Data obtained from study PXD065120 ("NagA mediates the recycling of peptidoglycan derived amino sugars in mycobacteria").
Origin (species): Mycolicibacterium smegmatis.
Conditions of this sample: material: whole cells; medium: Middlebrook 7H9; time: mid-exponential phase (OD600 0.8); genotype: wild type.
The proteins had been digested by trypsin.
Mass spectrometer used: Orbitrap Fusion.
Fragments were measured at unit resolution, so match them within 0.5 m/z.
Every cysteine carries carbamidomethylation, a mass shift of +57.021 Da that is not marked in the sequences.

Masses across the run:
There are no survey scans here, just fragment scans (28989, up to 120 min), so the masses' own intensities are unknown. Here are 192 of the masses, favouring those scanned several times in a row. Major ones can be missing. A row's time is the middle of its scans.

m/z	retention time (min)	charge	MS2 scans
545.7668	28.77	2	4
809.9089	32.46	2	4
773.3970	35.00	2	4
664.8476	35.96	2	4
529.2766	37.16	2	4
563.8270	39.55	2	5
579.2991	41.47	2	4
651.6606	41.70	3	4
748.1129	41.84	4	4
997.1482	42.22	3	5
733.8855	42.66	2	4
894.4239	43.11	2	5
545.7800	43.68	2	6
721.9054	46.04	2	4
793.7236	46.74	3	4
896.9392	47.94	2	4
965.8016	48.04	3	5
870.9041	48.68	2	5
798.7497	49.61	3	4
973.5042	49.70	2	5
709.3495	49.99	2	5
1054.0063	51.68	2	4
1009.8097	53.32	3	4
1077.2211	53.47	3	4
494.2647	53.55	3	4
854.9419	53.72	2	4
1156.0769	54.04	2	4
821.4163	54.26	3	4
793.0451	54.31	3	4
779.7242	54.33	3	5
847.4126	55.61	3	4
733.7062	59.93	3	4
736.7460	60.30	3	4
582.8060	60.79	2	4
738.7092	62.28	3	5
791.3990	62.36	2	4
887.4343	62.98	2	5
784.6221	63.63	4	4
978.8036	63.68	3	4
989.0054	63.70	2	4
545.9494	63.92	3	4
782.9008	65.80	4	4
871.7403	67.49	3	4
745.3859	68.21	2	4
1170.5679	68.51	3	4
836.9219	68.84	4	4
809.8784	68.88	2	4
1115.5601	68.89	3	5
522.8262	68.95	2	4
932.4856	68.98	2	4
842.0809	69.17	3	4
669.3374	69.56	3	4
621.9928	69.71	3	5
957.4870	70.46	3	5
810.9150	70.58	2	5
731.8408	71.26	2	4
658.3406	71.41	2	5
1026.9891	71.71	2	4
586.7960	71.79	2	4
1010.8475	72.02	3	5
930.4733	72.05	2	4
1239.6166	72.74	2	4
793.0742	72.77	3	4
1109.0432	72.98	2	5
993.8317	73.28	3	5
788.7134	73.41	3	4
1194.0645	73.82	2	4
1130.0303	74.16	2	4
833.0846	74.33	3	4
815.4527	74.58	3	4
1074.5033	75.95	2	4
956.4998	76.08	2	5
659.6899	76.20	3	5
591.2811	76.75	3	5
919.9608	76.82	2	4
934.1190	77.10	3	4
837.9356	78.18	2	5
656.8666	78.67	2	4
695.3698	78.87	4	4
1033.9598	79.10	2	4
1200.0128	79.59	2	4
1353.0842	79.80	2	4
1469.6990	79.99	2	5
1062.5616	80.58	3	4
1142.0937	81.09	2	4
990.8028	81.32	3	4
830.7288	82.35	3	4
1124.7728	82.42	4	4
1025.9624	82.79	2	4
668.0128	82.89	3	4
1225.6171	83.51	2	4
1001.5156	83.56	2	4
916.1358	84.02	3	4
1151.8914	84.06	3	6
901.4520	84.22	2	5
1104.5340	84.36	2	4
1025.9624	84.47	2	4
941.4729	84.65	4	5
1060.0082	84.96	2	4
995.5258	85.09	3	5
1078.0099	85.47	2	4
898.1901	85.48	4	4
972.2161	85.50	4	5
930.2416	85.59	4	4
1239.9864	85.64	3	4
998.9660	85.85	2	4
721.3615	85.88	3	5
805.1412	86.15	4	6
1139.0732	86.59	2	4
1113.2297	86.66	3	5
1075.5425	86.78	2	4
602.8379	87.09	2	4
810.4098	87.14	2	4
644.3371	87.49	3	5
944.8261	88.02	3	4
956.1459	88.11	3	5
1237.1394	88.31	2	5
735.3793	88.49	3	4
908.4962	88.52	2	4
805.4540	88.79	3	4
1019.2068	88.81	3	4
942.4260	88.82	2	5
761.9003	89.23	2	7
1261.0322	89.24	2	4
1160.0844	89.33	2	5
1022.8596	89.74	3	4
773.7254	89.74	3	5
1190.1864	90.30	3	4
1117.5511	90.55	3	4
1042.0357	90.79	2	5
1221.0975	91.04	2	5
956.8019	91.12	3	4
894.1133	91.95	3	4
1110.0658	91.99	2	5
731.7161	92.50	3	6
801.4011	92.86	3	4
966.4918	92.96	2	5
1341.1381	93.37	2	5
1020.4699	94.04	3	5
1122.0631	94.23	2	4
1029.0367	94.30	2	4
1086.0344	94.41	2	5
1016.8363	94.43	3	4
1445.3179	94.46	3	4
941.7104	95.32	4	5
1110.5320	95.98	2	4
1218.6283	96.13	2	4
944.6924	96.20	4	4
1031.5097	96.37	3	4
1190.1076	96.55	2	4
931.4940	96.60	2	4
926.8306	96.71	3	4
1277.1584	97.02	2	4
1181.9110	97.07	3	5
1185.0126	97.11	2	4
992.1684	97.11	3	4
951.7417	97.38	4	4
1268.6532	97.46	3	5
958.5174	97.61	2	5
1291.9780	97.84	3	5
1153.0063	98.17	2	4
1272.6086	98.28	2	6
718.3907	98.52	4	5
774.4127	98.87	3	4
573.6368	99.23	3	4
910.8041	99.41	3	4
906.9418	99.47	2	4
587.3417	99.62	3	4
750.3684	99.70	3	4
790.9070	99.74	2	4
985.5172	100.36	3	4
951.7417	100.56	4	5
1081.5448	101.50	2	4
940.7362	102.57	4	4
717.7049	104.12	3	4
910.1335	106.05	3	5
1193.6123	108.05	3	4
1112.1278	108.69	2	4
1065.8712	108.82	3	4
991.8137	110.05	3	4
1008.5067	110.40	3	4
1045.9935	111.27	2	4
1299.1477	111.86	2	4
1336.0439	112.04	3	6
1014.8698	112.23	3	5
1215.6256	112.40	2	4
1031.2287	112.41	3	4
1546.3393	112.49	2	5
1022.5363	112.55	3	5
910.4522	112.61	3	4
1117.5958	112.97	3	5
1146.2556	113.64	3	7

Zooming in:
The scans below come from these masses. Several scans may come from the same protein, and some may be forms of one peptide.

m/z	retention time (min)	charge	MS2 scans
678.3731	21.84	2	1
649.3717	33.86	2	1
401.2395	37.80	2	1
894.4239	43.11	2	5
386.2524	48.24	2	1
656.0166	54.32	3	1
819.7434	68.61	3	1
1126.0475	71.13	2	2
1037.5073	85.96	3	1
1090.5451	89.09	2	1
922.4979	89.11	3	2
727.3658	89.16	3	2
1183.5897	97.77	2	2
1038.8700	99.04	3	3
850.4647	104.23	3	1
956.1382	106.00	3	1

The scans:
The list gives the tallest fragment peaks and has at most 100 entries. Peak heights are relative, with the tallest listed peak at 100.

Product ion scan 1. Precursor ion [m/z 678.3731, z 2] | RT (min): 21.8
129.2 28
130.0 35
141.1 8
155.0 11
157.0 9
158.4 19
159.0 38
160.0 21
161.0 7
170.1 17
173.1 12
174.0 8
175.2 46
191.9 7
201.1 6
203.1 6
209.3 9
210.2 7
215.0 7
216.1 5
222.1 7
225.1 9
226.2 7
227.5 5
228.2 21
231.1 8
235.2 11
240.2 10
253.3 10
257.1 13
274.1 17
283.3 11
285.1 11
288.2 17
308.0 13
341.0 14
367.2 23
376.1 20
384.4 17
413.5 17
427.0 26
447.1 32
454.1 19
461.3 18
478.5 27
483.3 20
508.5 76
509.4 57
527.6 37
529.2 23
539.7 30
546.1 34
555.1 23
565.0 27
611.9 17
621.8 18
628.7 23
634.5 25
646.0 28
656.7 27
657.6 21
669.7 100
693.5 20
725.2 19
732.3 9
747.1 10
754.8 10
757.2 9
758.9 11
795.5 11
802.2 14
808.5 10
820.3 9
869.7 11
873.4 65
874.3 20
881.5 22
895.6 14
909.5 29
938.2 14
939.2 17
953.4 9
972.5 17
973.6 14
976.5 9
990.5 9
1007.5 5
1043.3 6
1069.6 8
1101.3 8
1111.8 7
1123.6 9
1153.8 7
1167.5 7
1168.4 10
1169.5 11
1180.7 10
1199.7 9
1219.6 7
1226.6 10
What it could be:
1) VQRVPVTESQGR: almost certain, 99%
Assigned peaks:
m/z 175.2: y1
m/z 447.1: y4
m/z 873.4: y8
m/z 972.5: y9
m/z 565.0: y10++
m/z 228.2: b2
m/z 384.4: b3
m/z 483.3: b4
m/z 909.5: b8
m/z 157.0: y1-H2O
m/z 215.0: y2-NH3
m/z 367.2: b3-NH3
m/z 669.7: parent-H2O++
m/z 874.3: y8 isotope

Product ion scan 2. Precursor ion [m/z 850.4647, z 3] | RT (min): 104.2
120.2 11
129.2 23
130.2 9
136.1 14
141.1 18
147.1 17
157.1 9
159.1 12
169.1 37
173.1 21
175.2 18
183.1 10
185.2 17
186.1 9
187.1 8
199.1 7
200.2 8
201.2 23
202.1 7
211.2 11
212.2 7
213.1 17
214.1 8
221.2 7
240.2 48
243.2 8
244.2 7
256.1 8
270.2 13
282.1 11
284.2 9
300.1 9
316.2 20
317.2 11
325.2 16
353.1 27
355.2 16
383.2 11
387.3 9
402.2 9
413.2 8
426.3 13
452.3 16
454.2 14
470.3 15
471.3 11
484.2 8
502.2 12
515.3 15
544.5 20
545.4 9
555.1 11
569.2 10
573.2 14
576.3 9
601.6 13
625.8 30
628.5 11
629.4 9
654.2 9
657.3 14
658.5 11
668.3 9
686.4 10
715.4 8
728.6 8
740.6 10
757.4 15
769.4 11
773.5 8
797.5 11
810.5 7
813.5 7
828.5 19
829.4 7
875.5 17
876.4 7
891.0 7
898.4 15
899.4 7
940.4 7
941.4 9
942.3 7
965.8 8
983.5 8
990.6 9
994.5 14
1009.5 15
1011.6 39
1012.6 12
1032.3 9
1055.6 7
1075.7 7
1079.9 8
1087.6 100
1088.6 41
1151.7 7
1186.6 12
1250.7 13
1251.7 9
What it could be:
1) NKPAFAPDGIPAALVPDSMAALAALK: almost certain, 98%
Assigned peaks:
m/z 147.1: y1
m/z 402.2: y4
m/z 515.3: y5
m/z 657.3: y7
m/z 875.5: y9
m/z 990.6: y10
m/z 1087.6: y11
m/z 544.5: y11++
m/z 1186.6: y12
m/z 686.4: y14++
m/z 898.4: b9
m/z 1011.6: b10
m/z 1250.7: b13
m/z 625.8: b13++
m/z 994.5: b10-NH3
m/z 813.5: a8
m/z 1151.7: a12
m/z 876.4: y9 isotope
m/z 899.4: b9 isotope
m/z 1012.6: b10 isotope
m/z 1088.6: y11 isotope
m/z 1251.7: b13 isotope

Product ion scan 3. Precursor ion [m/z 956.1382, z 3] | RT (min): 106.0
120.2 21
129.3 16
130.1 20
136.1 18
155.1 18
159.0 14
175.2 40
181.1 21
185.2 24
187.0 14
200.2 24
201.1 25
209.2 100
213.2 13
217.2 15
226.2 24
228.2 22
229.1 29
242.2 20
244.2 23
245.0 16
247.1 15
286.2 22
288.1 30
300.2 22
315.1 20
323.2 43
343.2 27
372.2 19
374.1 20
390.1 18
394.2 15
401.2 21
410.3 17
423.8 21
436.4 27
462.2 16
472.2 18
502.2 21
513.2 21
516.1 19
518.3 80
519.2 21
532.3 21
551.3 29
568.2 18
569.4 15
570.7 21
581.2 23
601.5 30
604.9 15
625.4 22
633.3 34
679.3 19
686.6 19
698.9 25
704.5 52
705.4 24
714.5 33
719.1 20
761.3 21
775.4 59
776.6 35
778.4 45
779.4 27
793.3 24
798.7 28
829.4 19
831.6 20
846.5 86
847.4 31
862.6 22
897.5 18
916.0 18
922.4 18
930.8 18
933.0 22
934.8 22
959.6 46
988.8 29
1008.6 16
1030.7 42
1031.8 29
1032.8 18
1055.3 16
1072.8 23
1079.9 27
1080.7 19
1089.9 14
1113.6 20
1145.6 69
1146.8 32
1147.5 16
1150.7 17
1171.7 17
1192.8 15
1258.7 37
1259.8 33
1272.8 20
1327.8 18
What it could be:
1) AHNLDQVLDGDMDALLDALAAADKQSR: almost certain, 99%
Assigned peaks:
m/z 175.2: y1
m/z 518.3: y4
m/z 633.3: y5
m/z 704.5: y6
m/z 775.4: y7
m/z 846.5: y8
m/z 423.8: y8++
m/z 959.6: y9
m/z 1030.7: y10
m/z 1145.6: y11
m/z 1258.7: y12
m/z 686.6: y13++
m/z 988.8: y19++
m/z 1272.8: y24++
m/z 209.2: b2
m/z 323.2: b3
m/z 551.3: b5
m/z 778.4: b7
m/z 532.3: b10++
m/z 244.2: y2-H2O
m/z 761.3: b7-NH3
m/z 181.1: a2
m/z 390.1: y3 or b7++
m/z 519.2: y4 isotope
m/z 705.4: y6 isotope
m/z 776.6: y7 isotope
m/z 847.4: y8 isotope
m/z 1031.8: y10 isotope
m/z 1146.8: y11 isotope
m/z 1259.8: y12 isotope

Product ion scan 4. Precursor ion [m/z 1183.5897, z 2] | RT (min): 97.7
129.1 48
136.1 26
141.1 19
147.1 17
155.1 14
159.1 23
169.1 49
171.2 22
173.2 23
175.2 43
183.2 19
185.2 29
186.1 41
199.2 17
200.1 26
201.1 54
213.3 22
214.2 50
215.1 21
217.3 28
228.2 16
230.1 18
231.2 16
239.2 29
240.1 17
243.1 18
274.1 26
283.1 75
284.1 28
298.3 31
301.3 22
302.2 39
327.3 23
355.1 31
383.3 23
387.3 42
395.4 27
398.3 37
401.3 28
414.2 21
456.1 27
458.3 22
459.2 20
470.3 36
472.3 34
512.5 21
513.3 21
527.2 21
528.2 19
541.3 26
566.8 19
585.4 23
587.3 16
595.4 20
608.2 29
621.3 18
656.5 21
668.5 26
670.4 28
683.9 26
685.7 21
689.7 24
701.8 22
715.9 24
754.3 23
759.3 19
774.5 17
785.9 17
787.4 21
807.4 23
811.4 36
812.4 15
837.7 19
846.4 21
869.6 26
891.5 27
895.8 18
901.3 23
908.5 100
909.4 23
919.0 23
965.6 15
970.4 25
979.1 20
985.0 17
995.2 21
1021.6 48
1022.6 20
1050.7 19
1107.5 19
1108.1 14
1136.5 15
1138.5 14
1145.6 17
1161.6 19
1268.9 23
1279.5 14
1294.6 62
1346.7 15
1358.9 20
What it could be:
1) EALSADTVATISADLPGYTSEVR: almost certain, 99%
Assigned peaks:
m/z 175.2: y1
m/z 274.1: y2
m/z 754.3: y6
m/z 811.4: y7
m/z 908.5: y8
m/z 1021.6: y9
m/z 1136.5: y10
m/z 1294.6: y12
m/z 201.1: b2
m/z 401.3: b4
m/z 472.3: b5
m/z 587.3: b6
m/z 787.4: b8
m/z 891.5: y8-NH3
m/z 183.2: b2-H2O
m/z 670.4: b7-H2O
m/z 759.3: a8
m/z 136.1: imm. Y
m/z 812.4: y7 isotope
m/z 909.4: y8 isotope
m/z 1022.6: y9 isotope

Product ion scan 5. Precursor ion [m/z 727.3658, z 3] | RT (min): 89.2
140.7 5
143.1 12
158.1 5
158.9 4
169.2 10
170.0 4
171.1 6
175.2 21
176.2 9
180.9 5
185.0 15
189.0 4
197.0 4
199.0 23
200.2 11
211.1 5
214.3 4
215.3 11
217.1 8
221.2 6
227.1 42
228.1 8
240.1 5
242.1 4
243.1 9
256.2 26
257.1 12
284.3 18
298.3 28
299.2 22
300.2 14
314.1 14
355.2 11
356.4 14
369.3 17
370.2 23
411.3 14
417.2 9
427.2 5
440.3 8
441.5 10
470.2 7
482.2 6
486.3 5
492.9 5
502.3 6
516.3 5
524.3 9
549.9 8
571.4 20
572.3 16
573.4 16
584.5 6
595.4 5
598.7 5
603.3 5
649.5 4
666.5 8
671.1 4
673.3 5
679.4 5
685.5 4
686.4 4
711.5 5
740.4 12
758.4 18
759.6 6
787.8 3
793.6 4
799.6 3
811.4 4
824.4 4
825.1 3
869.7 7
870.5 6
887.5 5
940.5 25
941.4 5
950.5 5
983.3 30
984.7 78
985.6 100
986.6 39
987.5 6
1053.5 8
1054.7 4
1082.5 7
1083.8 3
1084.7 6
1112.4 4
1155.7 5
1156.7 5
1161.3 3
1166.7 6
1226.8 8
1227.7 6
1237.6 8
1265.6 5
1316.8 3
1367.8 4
What it could be:
1) SGTDTAPAIEALLAEHADLER: highly likely, 90%
Assigned peaks:
m/z 175.2: y1
m/z 417.2: y3
m/z 603.3: y5
m/z 740.4: y6
m/z 940.5: y8
m/z 1053.5: y9
m/z 1166.7: y10
m/z 1237.6: y11
m/z 158.1: y1-NH3
m/z 941.4: y8 isotope
m/z 1054.7: y9 isotope

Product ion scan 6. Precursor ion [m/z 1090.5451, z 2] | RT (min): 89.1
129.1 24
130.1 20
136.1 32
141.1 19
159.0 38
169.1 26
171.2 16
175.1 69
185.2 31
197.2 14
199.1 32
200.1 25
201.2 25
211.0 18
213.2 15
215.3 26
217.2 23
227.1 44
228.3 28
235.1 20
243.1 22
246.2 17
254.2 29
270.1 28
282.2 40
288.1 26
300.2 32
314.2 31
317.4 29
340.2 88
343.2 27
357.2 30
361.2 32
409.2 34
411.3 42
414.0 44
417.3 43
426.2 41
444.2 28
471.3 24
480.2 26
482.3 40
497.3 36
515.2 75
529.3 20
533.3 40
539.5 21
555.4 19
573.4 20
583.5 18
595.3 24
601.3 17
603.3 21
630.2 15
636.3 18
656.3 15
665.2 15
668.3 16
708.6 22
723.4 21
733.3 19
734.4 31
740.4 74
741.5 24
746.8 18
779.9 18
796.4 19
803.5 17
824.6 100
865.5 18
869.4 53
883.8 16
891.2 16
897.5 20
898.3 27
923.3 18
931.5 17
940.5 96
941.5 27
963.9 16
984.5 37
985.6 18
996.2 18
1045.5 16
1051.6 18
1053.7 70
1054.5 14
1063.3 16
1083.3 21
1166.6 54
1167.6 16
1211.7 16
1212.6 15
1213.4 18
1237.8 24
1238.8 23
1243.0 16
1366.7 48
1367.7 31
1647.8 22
The same neutral mass as scan 5, in a different charge state and at about the same time. Recurring here: scan 5's y1, y3, y5, y6, y8, y9, y10 and y11.
What it could be:
1) SGTDTAPAIEALLAEHADLER: almost certain, 99%
Assigned peaks:
m/z 175.1: y1
m/z 417.3: y3
m/z 603.3: y5
m/z 740.4: y6
m/z 869.4: y7
m/z 940.5: y8
m/z 1053.7: y9
m/z 1166.6: y10
m/z 1237.8: y11
m/z 1366.7: y12
m/z 1647.8: y15
m/z 824.6: y15++
m/z 246.2: b3
m/z 361.2: b4
m/z 533.3: b6
m/z 630.2: b7
m/z 723.4: y6-NH3
m/z 343.2: b4-H2O
m/z 444.2: b5-H2O
m/z 515.2: b6-H2O
m/z 796.4: b9-H2O
m/z 741.5: y6 isotope
m/z 941.5: y8 isotope
m/z 1054.5: y9 isotope
m/z 1167.6: y10 isotope
m/z 1238.8: y11 isotope
m/z 1367.7: y12 isotope

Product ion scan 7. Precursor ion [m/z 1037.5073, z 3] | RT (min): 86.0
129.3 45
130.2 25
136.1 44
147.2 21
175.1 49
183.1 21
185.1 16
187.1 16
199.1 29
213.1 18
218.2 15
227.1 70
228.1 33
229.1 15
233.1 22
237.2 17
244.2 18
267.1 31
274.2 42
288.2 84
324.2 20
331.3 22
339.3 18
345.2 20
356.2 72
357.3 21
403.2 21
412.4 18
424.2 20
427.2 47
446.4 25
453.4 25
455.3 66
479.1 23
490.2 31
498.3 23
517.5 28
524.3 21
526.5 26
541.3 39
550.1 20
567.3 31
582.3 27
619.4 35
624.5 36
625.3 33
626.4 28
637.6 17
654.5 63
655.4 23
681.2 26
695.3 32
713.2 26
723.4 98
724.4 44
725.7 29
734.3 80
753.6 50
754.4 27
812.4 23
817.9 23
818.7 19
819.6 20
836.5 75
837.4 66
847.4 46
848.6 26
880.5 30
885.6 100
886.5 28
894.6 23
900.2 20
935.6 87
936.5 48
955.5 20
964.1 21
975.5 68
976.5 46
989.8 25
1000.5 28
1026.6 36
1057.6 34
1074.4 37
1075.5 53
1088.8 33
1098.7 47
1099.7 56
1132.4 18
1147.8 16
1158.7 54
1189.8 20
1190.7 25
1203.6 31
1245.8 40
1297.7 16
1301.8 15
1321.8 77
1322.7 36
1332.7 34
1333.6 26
What it could be:
1) VHTSAAGVLVYPEPEEVEEVQIDESDLR: almost certain, 99%
Assigned peaks:
m/z 175.1: y1
m/z 288.2: y2
m/z 403.2: y3
m/z 490.2: y4
m/z 619.4: y5
m/z 734.3: y6
m/z 847.4: y7
m/z 424.2: y7++
m/z 975.5: y8
m/z 1074.4: y9
m/z 1203.6: y10
m/z 1332.7: y11
m/z 1088.8: y18++
m/z 237.2: b2
m/z 213.1: b4++
m/z 567.3: b6
m/z 624.5: b7
m/z 723.4: b8
m/z 836.5: b9
m/z 935.6: b10
m/z 1098.7: b11
m/z 136.1: imm. Y
m/z 724.4: b8 isotope
m/z 848.6: y7 isotope
m/z 936.5: b10 isotope
m/z 976.5: y8 isotope
m/z 1333.6: y11 isotope

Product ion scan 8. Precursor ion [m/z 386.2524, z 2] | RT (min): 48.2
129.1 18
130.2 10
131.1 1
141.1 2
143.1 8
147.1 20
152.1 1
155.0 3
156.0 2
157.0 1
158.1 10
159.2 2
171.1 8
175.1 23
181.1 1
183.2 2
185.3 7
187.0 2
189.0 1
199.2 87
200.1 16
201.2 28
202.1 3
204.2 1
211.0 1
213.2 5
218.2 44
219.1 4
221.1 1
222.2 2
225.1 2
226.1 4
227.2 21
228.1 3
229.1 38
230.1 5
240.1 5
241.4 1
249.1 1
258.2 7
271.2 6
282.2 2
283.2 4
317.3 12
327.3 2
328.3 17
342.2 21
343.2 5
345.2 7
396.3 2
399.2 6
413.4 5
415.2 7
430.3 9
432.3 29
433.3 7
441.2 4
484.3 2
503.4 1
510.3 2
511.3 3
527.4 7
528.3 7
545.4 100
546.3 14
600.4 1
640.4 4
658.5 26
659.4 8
What it could be:
1) LLDLVAK: almost certain, 99%
Assigned peaks:
m/z 147.1: y1
m/z 218.2: y2
m/z 317.3: y3
m/z 430.3: y4
m/z 545.4: y5
m/z 658.5: y6
m/z 227.2: b2
m/z 342.2: b3
m/z 129.1: y1-H2O
m/z 201.2: y2-NH3
m/z 413.4: y4-NH3
m/z 527.4: y5-H2O
m/z 640.4: y6-H2O
m/z 199.2: a2
m/z 546.3: y5 isotope
m/z 659.4: y6 isotope

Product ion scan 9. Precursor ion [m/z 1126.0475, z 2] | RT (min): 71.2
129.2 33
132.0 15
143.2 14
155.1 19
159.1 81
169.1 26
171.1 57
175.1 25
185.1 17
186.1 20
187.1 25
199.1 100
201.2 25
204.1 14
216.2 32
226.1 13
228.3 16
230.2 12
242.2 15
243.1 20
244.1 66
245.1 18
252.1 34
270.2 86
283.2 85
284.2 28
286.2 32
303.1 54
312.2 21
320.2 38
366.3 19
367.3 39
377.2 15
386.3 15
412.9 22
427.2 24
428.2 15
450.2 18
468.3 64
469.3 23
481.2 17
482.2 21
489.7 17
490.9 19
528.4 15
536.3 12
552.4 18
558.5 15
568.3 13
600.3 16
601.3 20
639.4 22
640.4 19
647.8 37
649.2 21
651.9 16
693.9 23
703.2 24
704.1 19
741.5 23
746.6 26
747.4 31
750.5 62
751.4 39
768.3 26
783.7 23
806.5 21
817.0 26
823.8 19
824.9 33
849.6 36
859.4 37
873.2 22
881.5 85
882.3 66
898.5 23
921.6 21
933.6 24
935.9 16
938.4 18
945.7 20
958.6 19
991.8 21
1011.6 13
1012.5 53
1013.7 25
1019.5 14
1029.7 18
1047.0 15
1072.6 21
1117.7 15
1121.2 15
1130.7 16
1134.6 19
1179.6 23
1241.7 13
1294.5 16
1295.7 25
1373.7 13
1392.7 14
What it could be:
1) TPAPTPGKPPQGSTSIEDIGWD: almost certain, 99%
Assigned peaks:
m/z 320.2: y2
m/z 377.2: y3
m/z 1179.6: y11
m/z 199.1: b2
m/z 270.2: b3
m/z 367.3: b4
m/z 468.3: b5
m/z 750.5: b8
m/z 1072.6: b11
m/z 881.5: b18++
m/z 252.1: b3-H2O
m/z 171.1: a2
m/z 242.2: a3
m/z 159.1: imm. W
m/z 469.3: b5 isotope
m/z 751.4: b8 isotope

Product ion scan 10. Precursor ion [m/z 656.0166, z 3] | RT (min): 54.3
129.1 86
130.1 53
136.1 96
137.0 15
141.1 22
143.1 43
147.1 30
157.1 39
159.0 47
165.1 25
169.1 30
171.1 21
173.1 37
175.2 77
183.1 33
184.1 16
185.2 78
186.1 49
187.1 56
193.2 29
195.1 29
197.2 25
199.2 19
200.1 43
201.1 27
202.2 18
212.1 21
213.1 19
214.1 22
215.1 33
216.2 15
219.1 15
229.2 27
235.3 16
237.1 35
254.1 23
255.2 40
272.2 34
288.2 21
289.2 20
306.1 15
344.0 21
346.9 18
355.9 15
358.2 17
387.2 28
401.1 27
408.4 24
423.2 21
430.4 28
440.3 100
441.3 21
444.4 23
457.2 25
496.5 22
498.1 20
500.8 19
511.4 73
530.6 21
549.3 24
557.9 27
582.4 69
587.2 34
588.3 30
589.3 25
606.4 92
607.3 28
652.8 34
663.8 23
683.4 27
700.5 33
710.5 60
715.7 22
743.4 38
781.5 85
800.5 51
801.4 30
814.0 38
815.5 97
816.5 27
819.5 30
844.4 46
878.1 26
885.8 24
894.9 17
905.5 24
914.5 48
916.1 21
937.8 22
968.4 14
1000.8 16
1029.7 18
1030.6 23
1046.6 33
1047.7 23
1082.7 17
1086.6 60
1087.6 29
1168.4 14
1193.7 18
What it could be:
1) ERSTLIDVDGVAQAAPAPR: almost certain, 99%
Assigned peaks:
m/z 175.2: y1
m/z 272.2: y2
m/z 440.3: y4
m/z 511.4: y5
m/z 582.4: y6
m/z 710.5: y7
m/z 355.9: y7++
m/z 781.5: y8
m/z 187.1: b3++
m/z 700.5: b6
m/z 815.5: b7
m/z 408.4: b7++
m/z 914.5: b8
m/z 1086.6: b10
m/z 157.1: y1-H2O
m/z 423.2: y4-NH3
m/z 457.2: b4-NH3
m/z 683.4: b6-NH3
m/z 441.3: y4 isotope
m/z 816.5: b7 isotope
m/z 1087.6: b10 isotope

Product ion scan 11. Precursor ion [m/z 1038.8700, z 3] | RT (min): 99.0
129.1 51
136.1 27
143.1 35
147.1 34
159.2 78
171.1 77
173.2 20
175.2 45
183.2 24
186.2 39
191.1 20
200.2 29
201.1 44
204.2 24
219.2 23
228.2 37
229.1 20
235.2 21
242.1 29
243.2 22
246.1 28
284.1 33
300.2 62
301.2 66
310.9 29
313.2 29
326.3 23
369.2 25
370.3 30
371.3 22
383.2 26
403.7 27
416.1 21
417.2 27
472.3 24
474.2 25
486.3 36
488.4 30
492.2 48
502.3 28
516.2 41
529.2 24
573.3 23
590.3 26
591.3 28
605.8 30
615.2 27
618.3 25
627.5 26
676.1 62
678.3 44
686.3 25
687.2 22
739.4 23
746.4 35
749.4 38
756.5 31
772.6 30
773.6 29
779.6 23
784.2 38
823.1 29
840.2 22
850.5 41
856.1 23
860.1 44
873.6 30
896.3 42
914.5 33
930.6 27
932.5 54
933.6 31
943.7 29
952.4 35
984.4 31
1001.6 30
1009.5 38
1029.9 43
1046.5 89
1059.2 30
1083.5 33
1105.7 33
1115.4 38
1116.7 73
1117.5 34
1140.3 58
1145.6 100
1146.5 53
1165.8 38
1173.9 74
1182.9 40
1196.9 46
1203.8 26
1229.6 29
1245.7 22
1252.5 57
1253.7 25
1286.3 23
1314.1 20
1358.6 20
What it could be:
1) VAELDNQLTDLLAPRDPHDADDIVLEVK: highly likely, 90%
Assigned peaks:
m/z 147.1: y1
m/z 246.1: y2
m/z 488.4: y4
m/z 930.6: y8
m/z 1001.6: y9
m/z 1253.7: y11
m/z 627.5: y11++
m/z 860.1: y15++
m/z 952.4: y17++
m/z 171.1: b2
m/z 300.2: b3
m/z 984.4: b9
m/z 1314.1: b24++
m/z 914.5: b25+++
m/z 129.1: y1-H2O
m/z 228.2: y2-H2O
m/z 143.1: a2
m/z 1116.7: y10 or y20++

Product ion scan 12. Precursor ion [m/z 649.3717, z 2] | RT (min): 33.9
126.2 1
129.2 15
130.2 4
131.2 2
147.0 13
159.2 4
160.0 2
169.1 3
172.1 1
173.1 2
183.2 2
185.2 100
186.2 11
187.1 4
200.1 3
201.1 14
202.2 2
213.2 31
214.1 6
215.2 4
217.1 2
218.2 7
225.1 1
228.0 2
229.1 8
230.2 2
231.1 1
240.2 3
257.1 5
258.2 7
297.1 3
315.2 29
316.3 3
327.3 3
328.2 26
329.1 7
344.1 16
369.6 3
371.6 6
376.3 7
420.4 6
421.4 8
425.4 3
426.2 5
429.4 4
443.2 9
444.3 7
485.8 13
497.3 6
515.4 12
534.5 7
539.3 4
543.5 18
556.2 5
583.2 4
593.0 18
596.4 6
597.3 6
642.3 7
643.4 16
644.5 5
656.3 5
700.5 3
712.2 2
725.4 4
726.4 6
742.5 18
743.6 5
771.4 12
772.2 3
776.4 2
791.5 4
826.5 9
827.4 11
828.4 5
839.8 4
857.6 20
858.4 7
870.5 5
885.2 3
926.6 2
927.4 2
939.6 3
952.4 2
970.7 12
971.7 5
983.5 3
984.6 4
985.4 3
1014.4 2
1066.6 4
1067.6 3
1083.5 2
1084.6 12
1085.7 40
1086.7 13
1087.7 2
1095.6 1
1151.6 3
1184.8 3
What it could be:
1) IVDLDVKAEPAK: almost certain, 99%
Assigned peaks:
m/z 147.0: y1
m/z 218.2: y2
m/z 315.2: y3
m/z 444.3: y4
m/z 515.4: y5
m/z 643.4: y6
m/z 742.5: y7
m/z 857.6: y8
m/z 970.7: y9
m/z 485.8: y9++
m/z 1085.7: y10
m/z 543.5: y10++
m/z 593.0: y11++
m/z 213.2: b2
m/z 328.2: b3
m/z 983.5: b9
m/z 1151.6: b11
m/z 129.2: y1-H2O
m/z 201.1: y2-NH3
m/z 497.3: y5-H2O
m/z 725.4: y7-NH3
m/z 185.2: a2
m/z 644.5: y6 isotope
m/z 743.6: y7 isotope
m/z 858.4: y8 isotope
m/z 971.7: y9 isotope
m/z 1086.7: y10 isotope

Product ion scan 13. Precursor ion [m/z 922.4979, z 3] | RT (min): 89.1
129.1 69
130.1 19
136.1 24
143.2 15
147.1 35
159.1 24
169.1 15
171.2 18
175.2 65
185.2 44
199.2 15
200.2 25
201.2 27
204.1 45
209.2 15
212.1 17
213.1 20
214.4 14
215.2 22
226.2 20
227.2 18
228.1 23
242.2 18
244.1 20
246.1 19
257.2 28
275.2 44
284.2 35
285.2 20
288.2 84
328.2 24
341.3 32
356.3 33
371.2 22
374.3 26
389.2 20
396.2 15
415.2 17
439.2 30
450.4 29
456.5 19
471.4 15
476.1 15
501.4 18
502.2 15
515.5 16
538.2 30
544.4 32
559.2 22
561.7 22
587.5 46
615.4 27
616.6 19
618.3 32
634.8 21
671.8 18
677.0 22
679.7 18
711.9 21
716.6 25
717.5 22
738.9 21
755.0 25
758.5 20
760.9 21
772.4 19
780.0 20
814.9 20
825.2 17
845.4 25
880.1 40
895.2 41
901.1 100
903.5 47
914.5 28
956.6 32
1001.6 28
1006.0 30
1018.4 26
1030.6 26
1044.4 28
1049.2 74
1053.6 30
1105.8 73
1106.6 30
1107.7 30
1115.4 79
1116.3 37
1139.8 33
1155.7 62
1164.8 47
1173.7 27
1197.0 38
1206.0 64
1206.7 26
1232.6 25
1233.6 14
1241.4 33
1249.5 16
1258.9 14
What it could be:
1) GGGLATVLSTARPGTVVLPDAVDNTDIR: highly likely, 90%
Assigned peaks:
m/z 175.2: y1
m/z 288.2: y2
m/z 618.3: y5
m/z 903.5: y8
m/z 1018.4: y9
m/z 1115.4: y10
m/z 1049.2: y20++
m/z 1105.8: y21++
m/z 1206.0: y23++
m/z 1241.4: y24++
m/z 356.3: b5
m/z 257.2: a4
m/z 328.2: a5
m/z 1116.3: y10 isotope

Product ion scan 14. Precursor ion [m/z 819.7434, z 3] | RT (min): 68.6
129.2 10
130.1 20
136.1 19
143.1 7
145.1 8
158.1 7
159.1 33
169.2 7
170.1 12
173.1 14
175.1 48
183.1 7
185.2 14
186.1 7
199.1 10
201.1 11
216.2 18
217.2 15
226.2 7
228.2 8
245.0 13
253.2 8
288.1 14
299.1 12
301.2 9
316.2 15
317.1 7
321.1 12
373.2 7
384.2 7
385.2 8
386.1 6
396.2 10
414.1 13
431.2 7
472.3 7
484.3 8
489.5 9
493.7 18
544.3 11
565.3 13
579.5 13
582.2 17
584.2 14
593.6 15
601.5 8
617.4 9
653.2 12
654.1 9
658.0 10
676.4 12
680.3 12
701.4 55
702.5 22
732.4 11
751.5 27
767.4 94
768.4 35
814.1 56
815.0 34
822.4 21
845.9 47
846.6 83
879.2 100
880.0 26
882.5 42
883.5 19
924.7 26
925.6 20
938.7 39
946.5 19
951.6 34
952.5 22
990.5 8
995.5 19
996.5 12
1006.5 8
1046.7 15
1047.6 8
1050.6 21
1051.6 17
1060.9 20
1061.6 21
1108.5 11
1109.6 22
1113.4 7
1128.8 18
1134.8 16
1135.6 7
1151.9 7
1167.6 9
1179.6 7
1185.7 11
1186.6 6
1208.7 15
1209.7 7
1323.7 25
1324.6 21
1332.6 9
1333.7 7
What it could be:
1) ATGSLRDERESFLLDGGAPFYR: almost certain, 99%
Assigned peaks:
m/z 175.1: y1
m/z 582.2: y4
m/z 653.2: y5
m/z 767.4: y7
m/z 384.2: y7++
m/z 882.5: y8
m/z 995.5: y9
m/z 1108.5: y10
m/z 879.2: y15++
m/z 173.1: b2
m/z 159.1: b4++
m/z 701.4: b7
m/z 493.7: b9++
m/z 845.9: b15++
m/z 938.7: b18++
m/z 1060.9: b20++
m/z 158.1: y1-NH3
m/z 321.1: y2-NH3
m/z 565.3: y4-NH3
m/z 299.1: b4-H2O
m/z 145.1: a2
m/z 814.1: parent-H2O+++
m/z 136.1: imm. Y
m/z 702.5: b7 isotope
m/z 768.4: y7 isotope
m/z 883.5: y8 isotope
m/z 996.5: y9 isotope

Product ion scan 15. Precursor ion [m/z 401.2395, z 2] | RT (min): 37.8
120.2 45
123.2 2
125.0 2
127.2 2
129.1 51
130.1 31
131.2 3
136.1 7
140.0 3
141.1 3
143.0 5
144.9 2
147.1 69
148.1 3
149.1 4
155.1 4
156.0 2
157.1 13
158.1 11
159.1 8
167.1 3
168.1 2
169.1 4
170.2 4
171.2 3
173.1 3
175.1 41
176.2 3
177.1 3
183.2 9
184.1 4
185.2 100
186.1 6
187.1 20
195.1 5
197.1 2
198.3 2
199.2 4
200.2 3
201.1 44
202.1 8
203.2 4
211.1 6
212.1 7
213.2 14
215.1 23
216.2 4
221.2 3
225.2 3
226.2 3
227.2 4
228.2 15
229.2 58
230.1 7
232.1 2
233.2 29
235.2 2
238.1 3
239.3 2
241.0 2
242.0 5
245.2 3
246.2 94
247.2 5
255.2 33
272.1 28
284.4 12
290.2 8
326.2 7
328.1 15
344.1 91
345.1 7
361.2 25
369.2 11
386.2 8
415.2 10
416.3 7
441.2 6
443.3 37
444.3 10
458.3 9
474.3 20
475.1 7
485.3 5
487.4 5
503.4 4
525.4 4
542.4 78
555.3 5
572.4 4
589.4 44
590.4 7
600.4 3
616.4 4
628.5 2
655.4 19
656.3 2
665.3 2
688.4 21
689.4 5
Compared with scan 12, the neutral mass is about 496.26 Da lighter. Shared peaks include that scan's b2, b3 and y1. Moved by the same mass: that scan's b11 to 655.4 (b6 here), y7 to 246.2 (y2 here), y8 to 361.2 (y3 here), y9 to 474.3 (y4 here), y10 to 589.4 (y5 here).
What it could be:
1) IVDLDVK: almost certain, 99%
Assigned peaks:
m/z 147.1: y1
m/z 246.2: y2
m/z 361.2: y3
m/z 474.3: y4
m/z 589.4: y5
m/z 688.4: y6
m/z 213.2: b2
m/z 328.1: b3
m/z 655.4: b6
m/z 129.1: y1-H2O
m/z 228.2: y2-H2O
m/z 195.1: b2-H2O
m/z 185.2: a2
m/z 590.4: y5 isotope
m/z 656.3: b6 isotope
m/z 689.4: y6 isotope

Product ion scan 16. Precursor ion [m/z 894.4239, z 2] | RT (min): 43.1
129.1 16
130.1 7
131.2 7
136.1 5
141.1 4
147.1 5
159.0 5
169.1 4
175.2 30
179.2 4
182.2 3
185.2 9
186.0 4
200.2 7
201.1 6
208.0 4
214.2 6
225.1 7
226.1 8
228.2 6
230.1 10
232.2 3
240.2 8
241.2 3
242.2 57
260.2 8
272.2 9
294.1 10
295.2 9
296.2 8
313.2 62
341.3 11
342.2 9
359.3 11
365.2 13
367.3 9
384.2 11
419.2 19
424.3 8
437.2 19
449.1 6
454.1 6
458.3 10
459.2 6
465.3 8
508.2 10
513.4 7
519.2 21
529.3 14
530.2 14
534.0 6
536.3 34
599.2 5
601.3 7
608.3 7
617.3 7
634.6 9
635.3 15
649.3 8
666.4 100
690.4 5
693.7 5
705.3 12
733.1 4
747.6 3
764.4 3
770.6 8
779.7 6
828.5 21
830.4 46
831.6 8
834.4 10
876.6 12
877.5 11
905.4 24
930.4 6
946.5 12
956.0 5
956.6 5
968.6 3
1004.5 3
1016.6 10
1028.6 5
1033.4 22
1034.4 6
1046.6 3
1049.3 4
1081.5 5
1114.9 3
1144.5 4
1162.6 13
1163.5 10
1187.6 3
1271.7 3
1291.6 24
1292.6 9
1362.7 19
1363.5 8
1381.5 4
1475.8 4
What it could be:
1) LQALAEEQAEADASADR: almost certain, 99%
Assigned peaks:
m/z 175.2: y1
m/z 519.2: y5
m/z 705.3: y7
m/z 834.4: y8
m/z 905.4: y9
m/z 1033.4: y10
m/z 1162.6: y11
m/z 1291.6: y12
m/z 1362.7: y13
m/z 1475.8: y14
m/z 242.2: b2
m/z 313.2: b3
m/z 272.2: y2-H2O
m/z 617.3: y6-NH3
m/z 1016.6: y10-NH3
m/z 508.2: y10-H2O++
m/z 1144.5: y11-H2O
m/z 225.1: b2-NH3
m/z 608.3: b6-H2O
m/z 214.2: a2
m/z 1034.4: y10 isotope
m/z 1163.5: y11 isotope
m/z 1292.6: y12 isotope
m/z 1363.5: y13 isotope

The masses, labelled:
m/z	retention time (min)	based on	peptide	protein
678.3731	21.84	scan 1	VQRVPVTESQGR	prfA
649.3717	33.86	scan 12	IVDLDVKAEPAK	far
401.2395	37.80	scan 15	IVDLDVK	far
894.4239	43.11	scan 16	LQALAEEQAEADASADR	prfA
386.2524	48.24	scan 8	LLDLVAK	far
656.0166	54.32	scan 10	ERSTLIDVDGVAQAAPAPR	far
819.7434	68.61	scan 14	ATGSLRDERESFLLDGGAPFYR	far
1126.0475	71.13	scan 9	TPAPTPGKPPQGSTSIEDIGWD	far
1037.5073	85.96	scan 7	VHTSAAGVLVYPEPEEVEEVQIDESDLR	prfA
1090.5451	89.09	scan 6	SGTDTAPAIEALLAEHADLER	prfA
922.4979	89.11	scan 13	GGGLATVLSTARPGTVVLPDAVDNTDIR	Four-carbon acid sugar kinase family protein (I7G2P2)
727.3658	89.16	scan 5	SGTDTAPAIEALLAEHADLER	prfA
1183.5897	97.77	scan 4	EALSADTVATISADLPGYTSEVR	Molecular chaperone (A0QQB2)
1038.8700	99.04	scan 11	VAELDNQLTDLLAPRDPHDADDIVLEVK	prfA
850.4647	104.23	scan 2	NKPAFAPDGIPAALVPDSMAALAALK	Molecular chaperone (A0QQB2)
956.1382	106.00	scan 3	AHNLDQVLDGDMDALLDALAAADKQSR	prfA

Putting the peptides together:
- Scans 1, 3, 5, 6, 7, 11 and 16: 6 peptides of Peptide chain release factor 1 (prfA, A0R214). These scans cover residues 2-22, 87-114, 187-226, 281-297 and 329-355 of its 359 residues.
- Scans 2 and 4: 2 peptides of Molecular chaperone (MSMEG_0692, A0QQB2). These scans cover residues 116-141 and 231-253 of its 595 residues.
- Scans 8, 9, 10, 12, 14 and 15: 6 peptides of Alpha-methylacyl-CoA racemase (far, I7G8P8). These scans cover residues 60-78, 206-227, 317-335 and 339-360 of its 360 residues.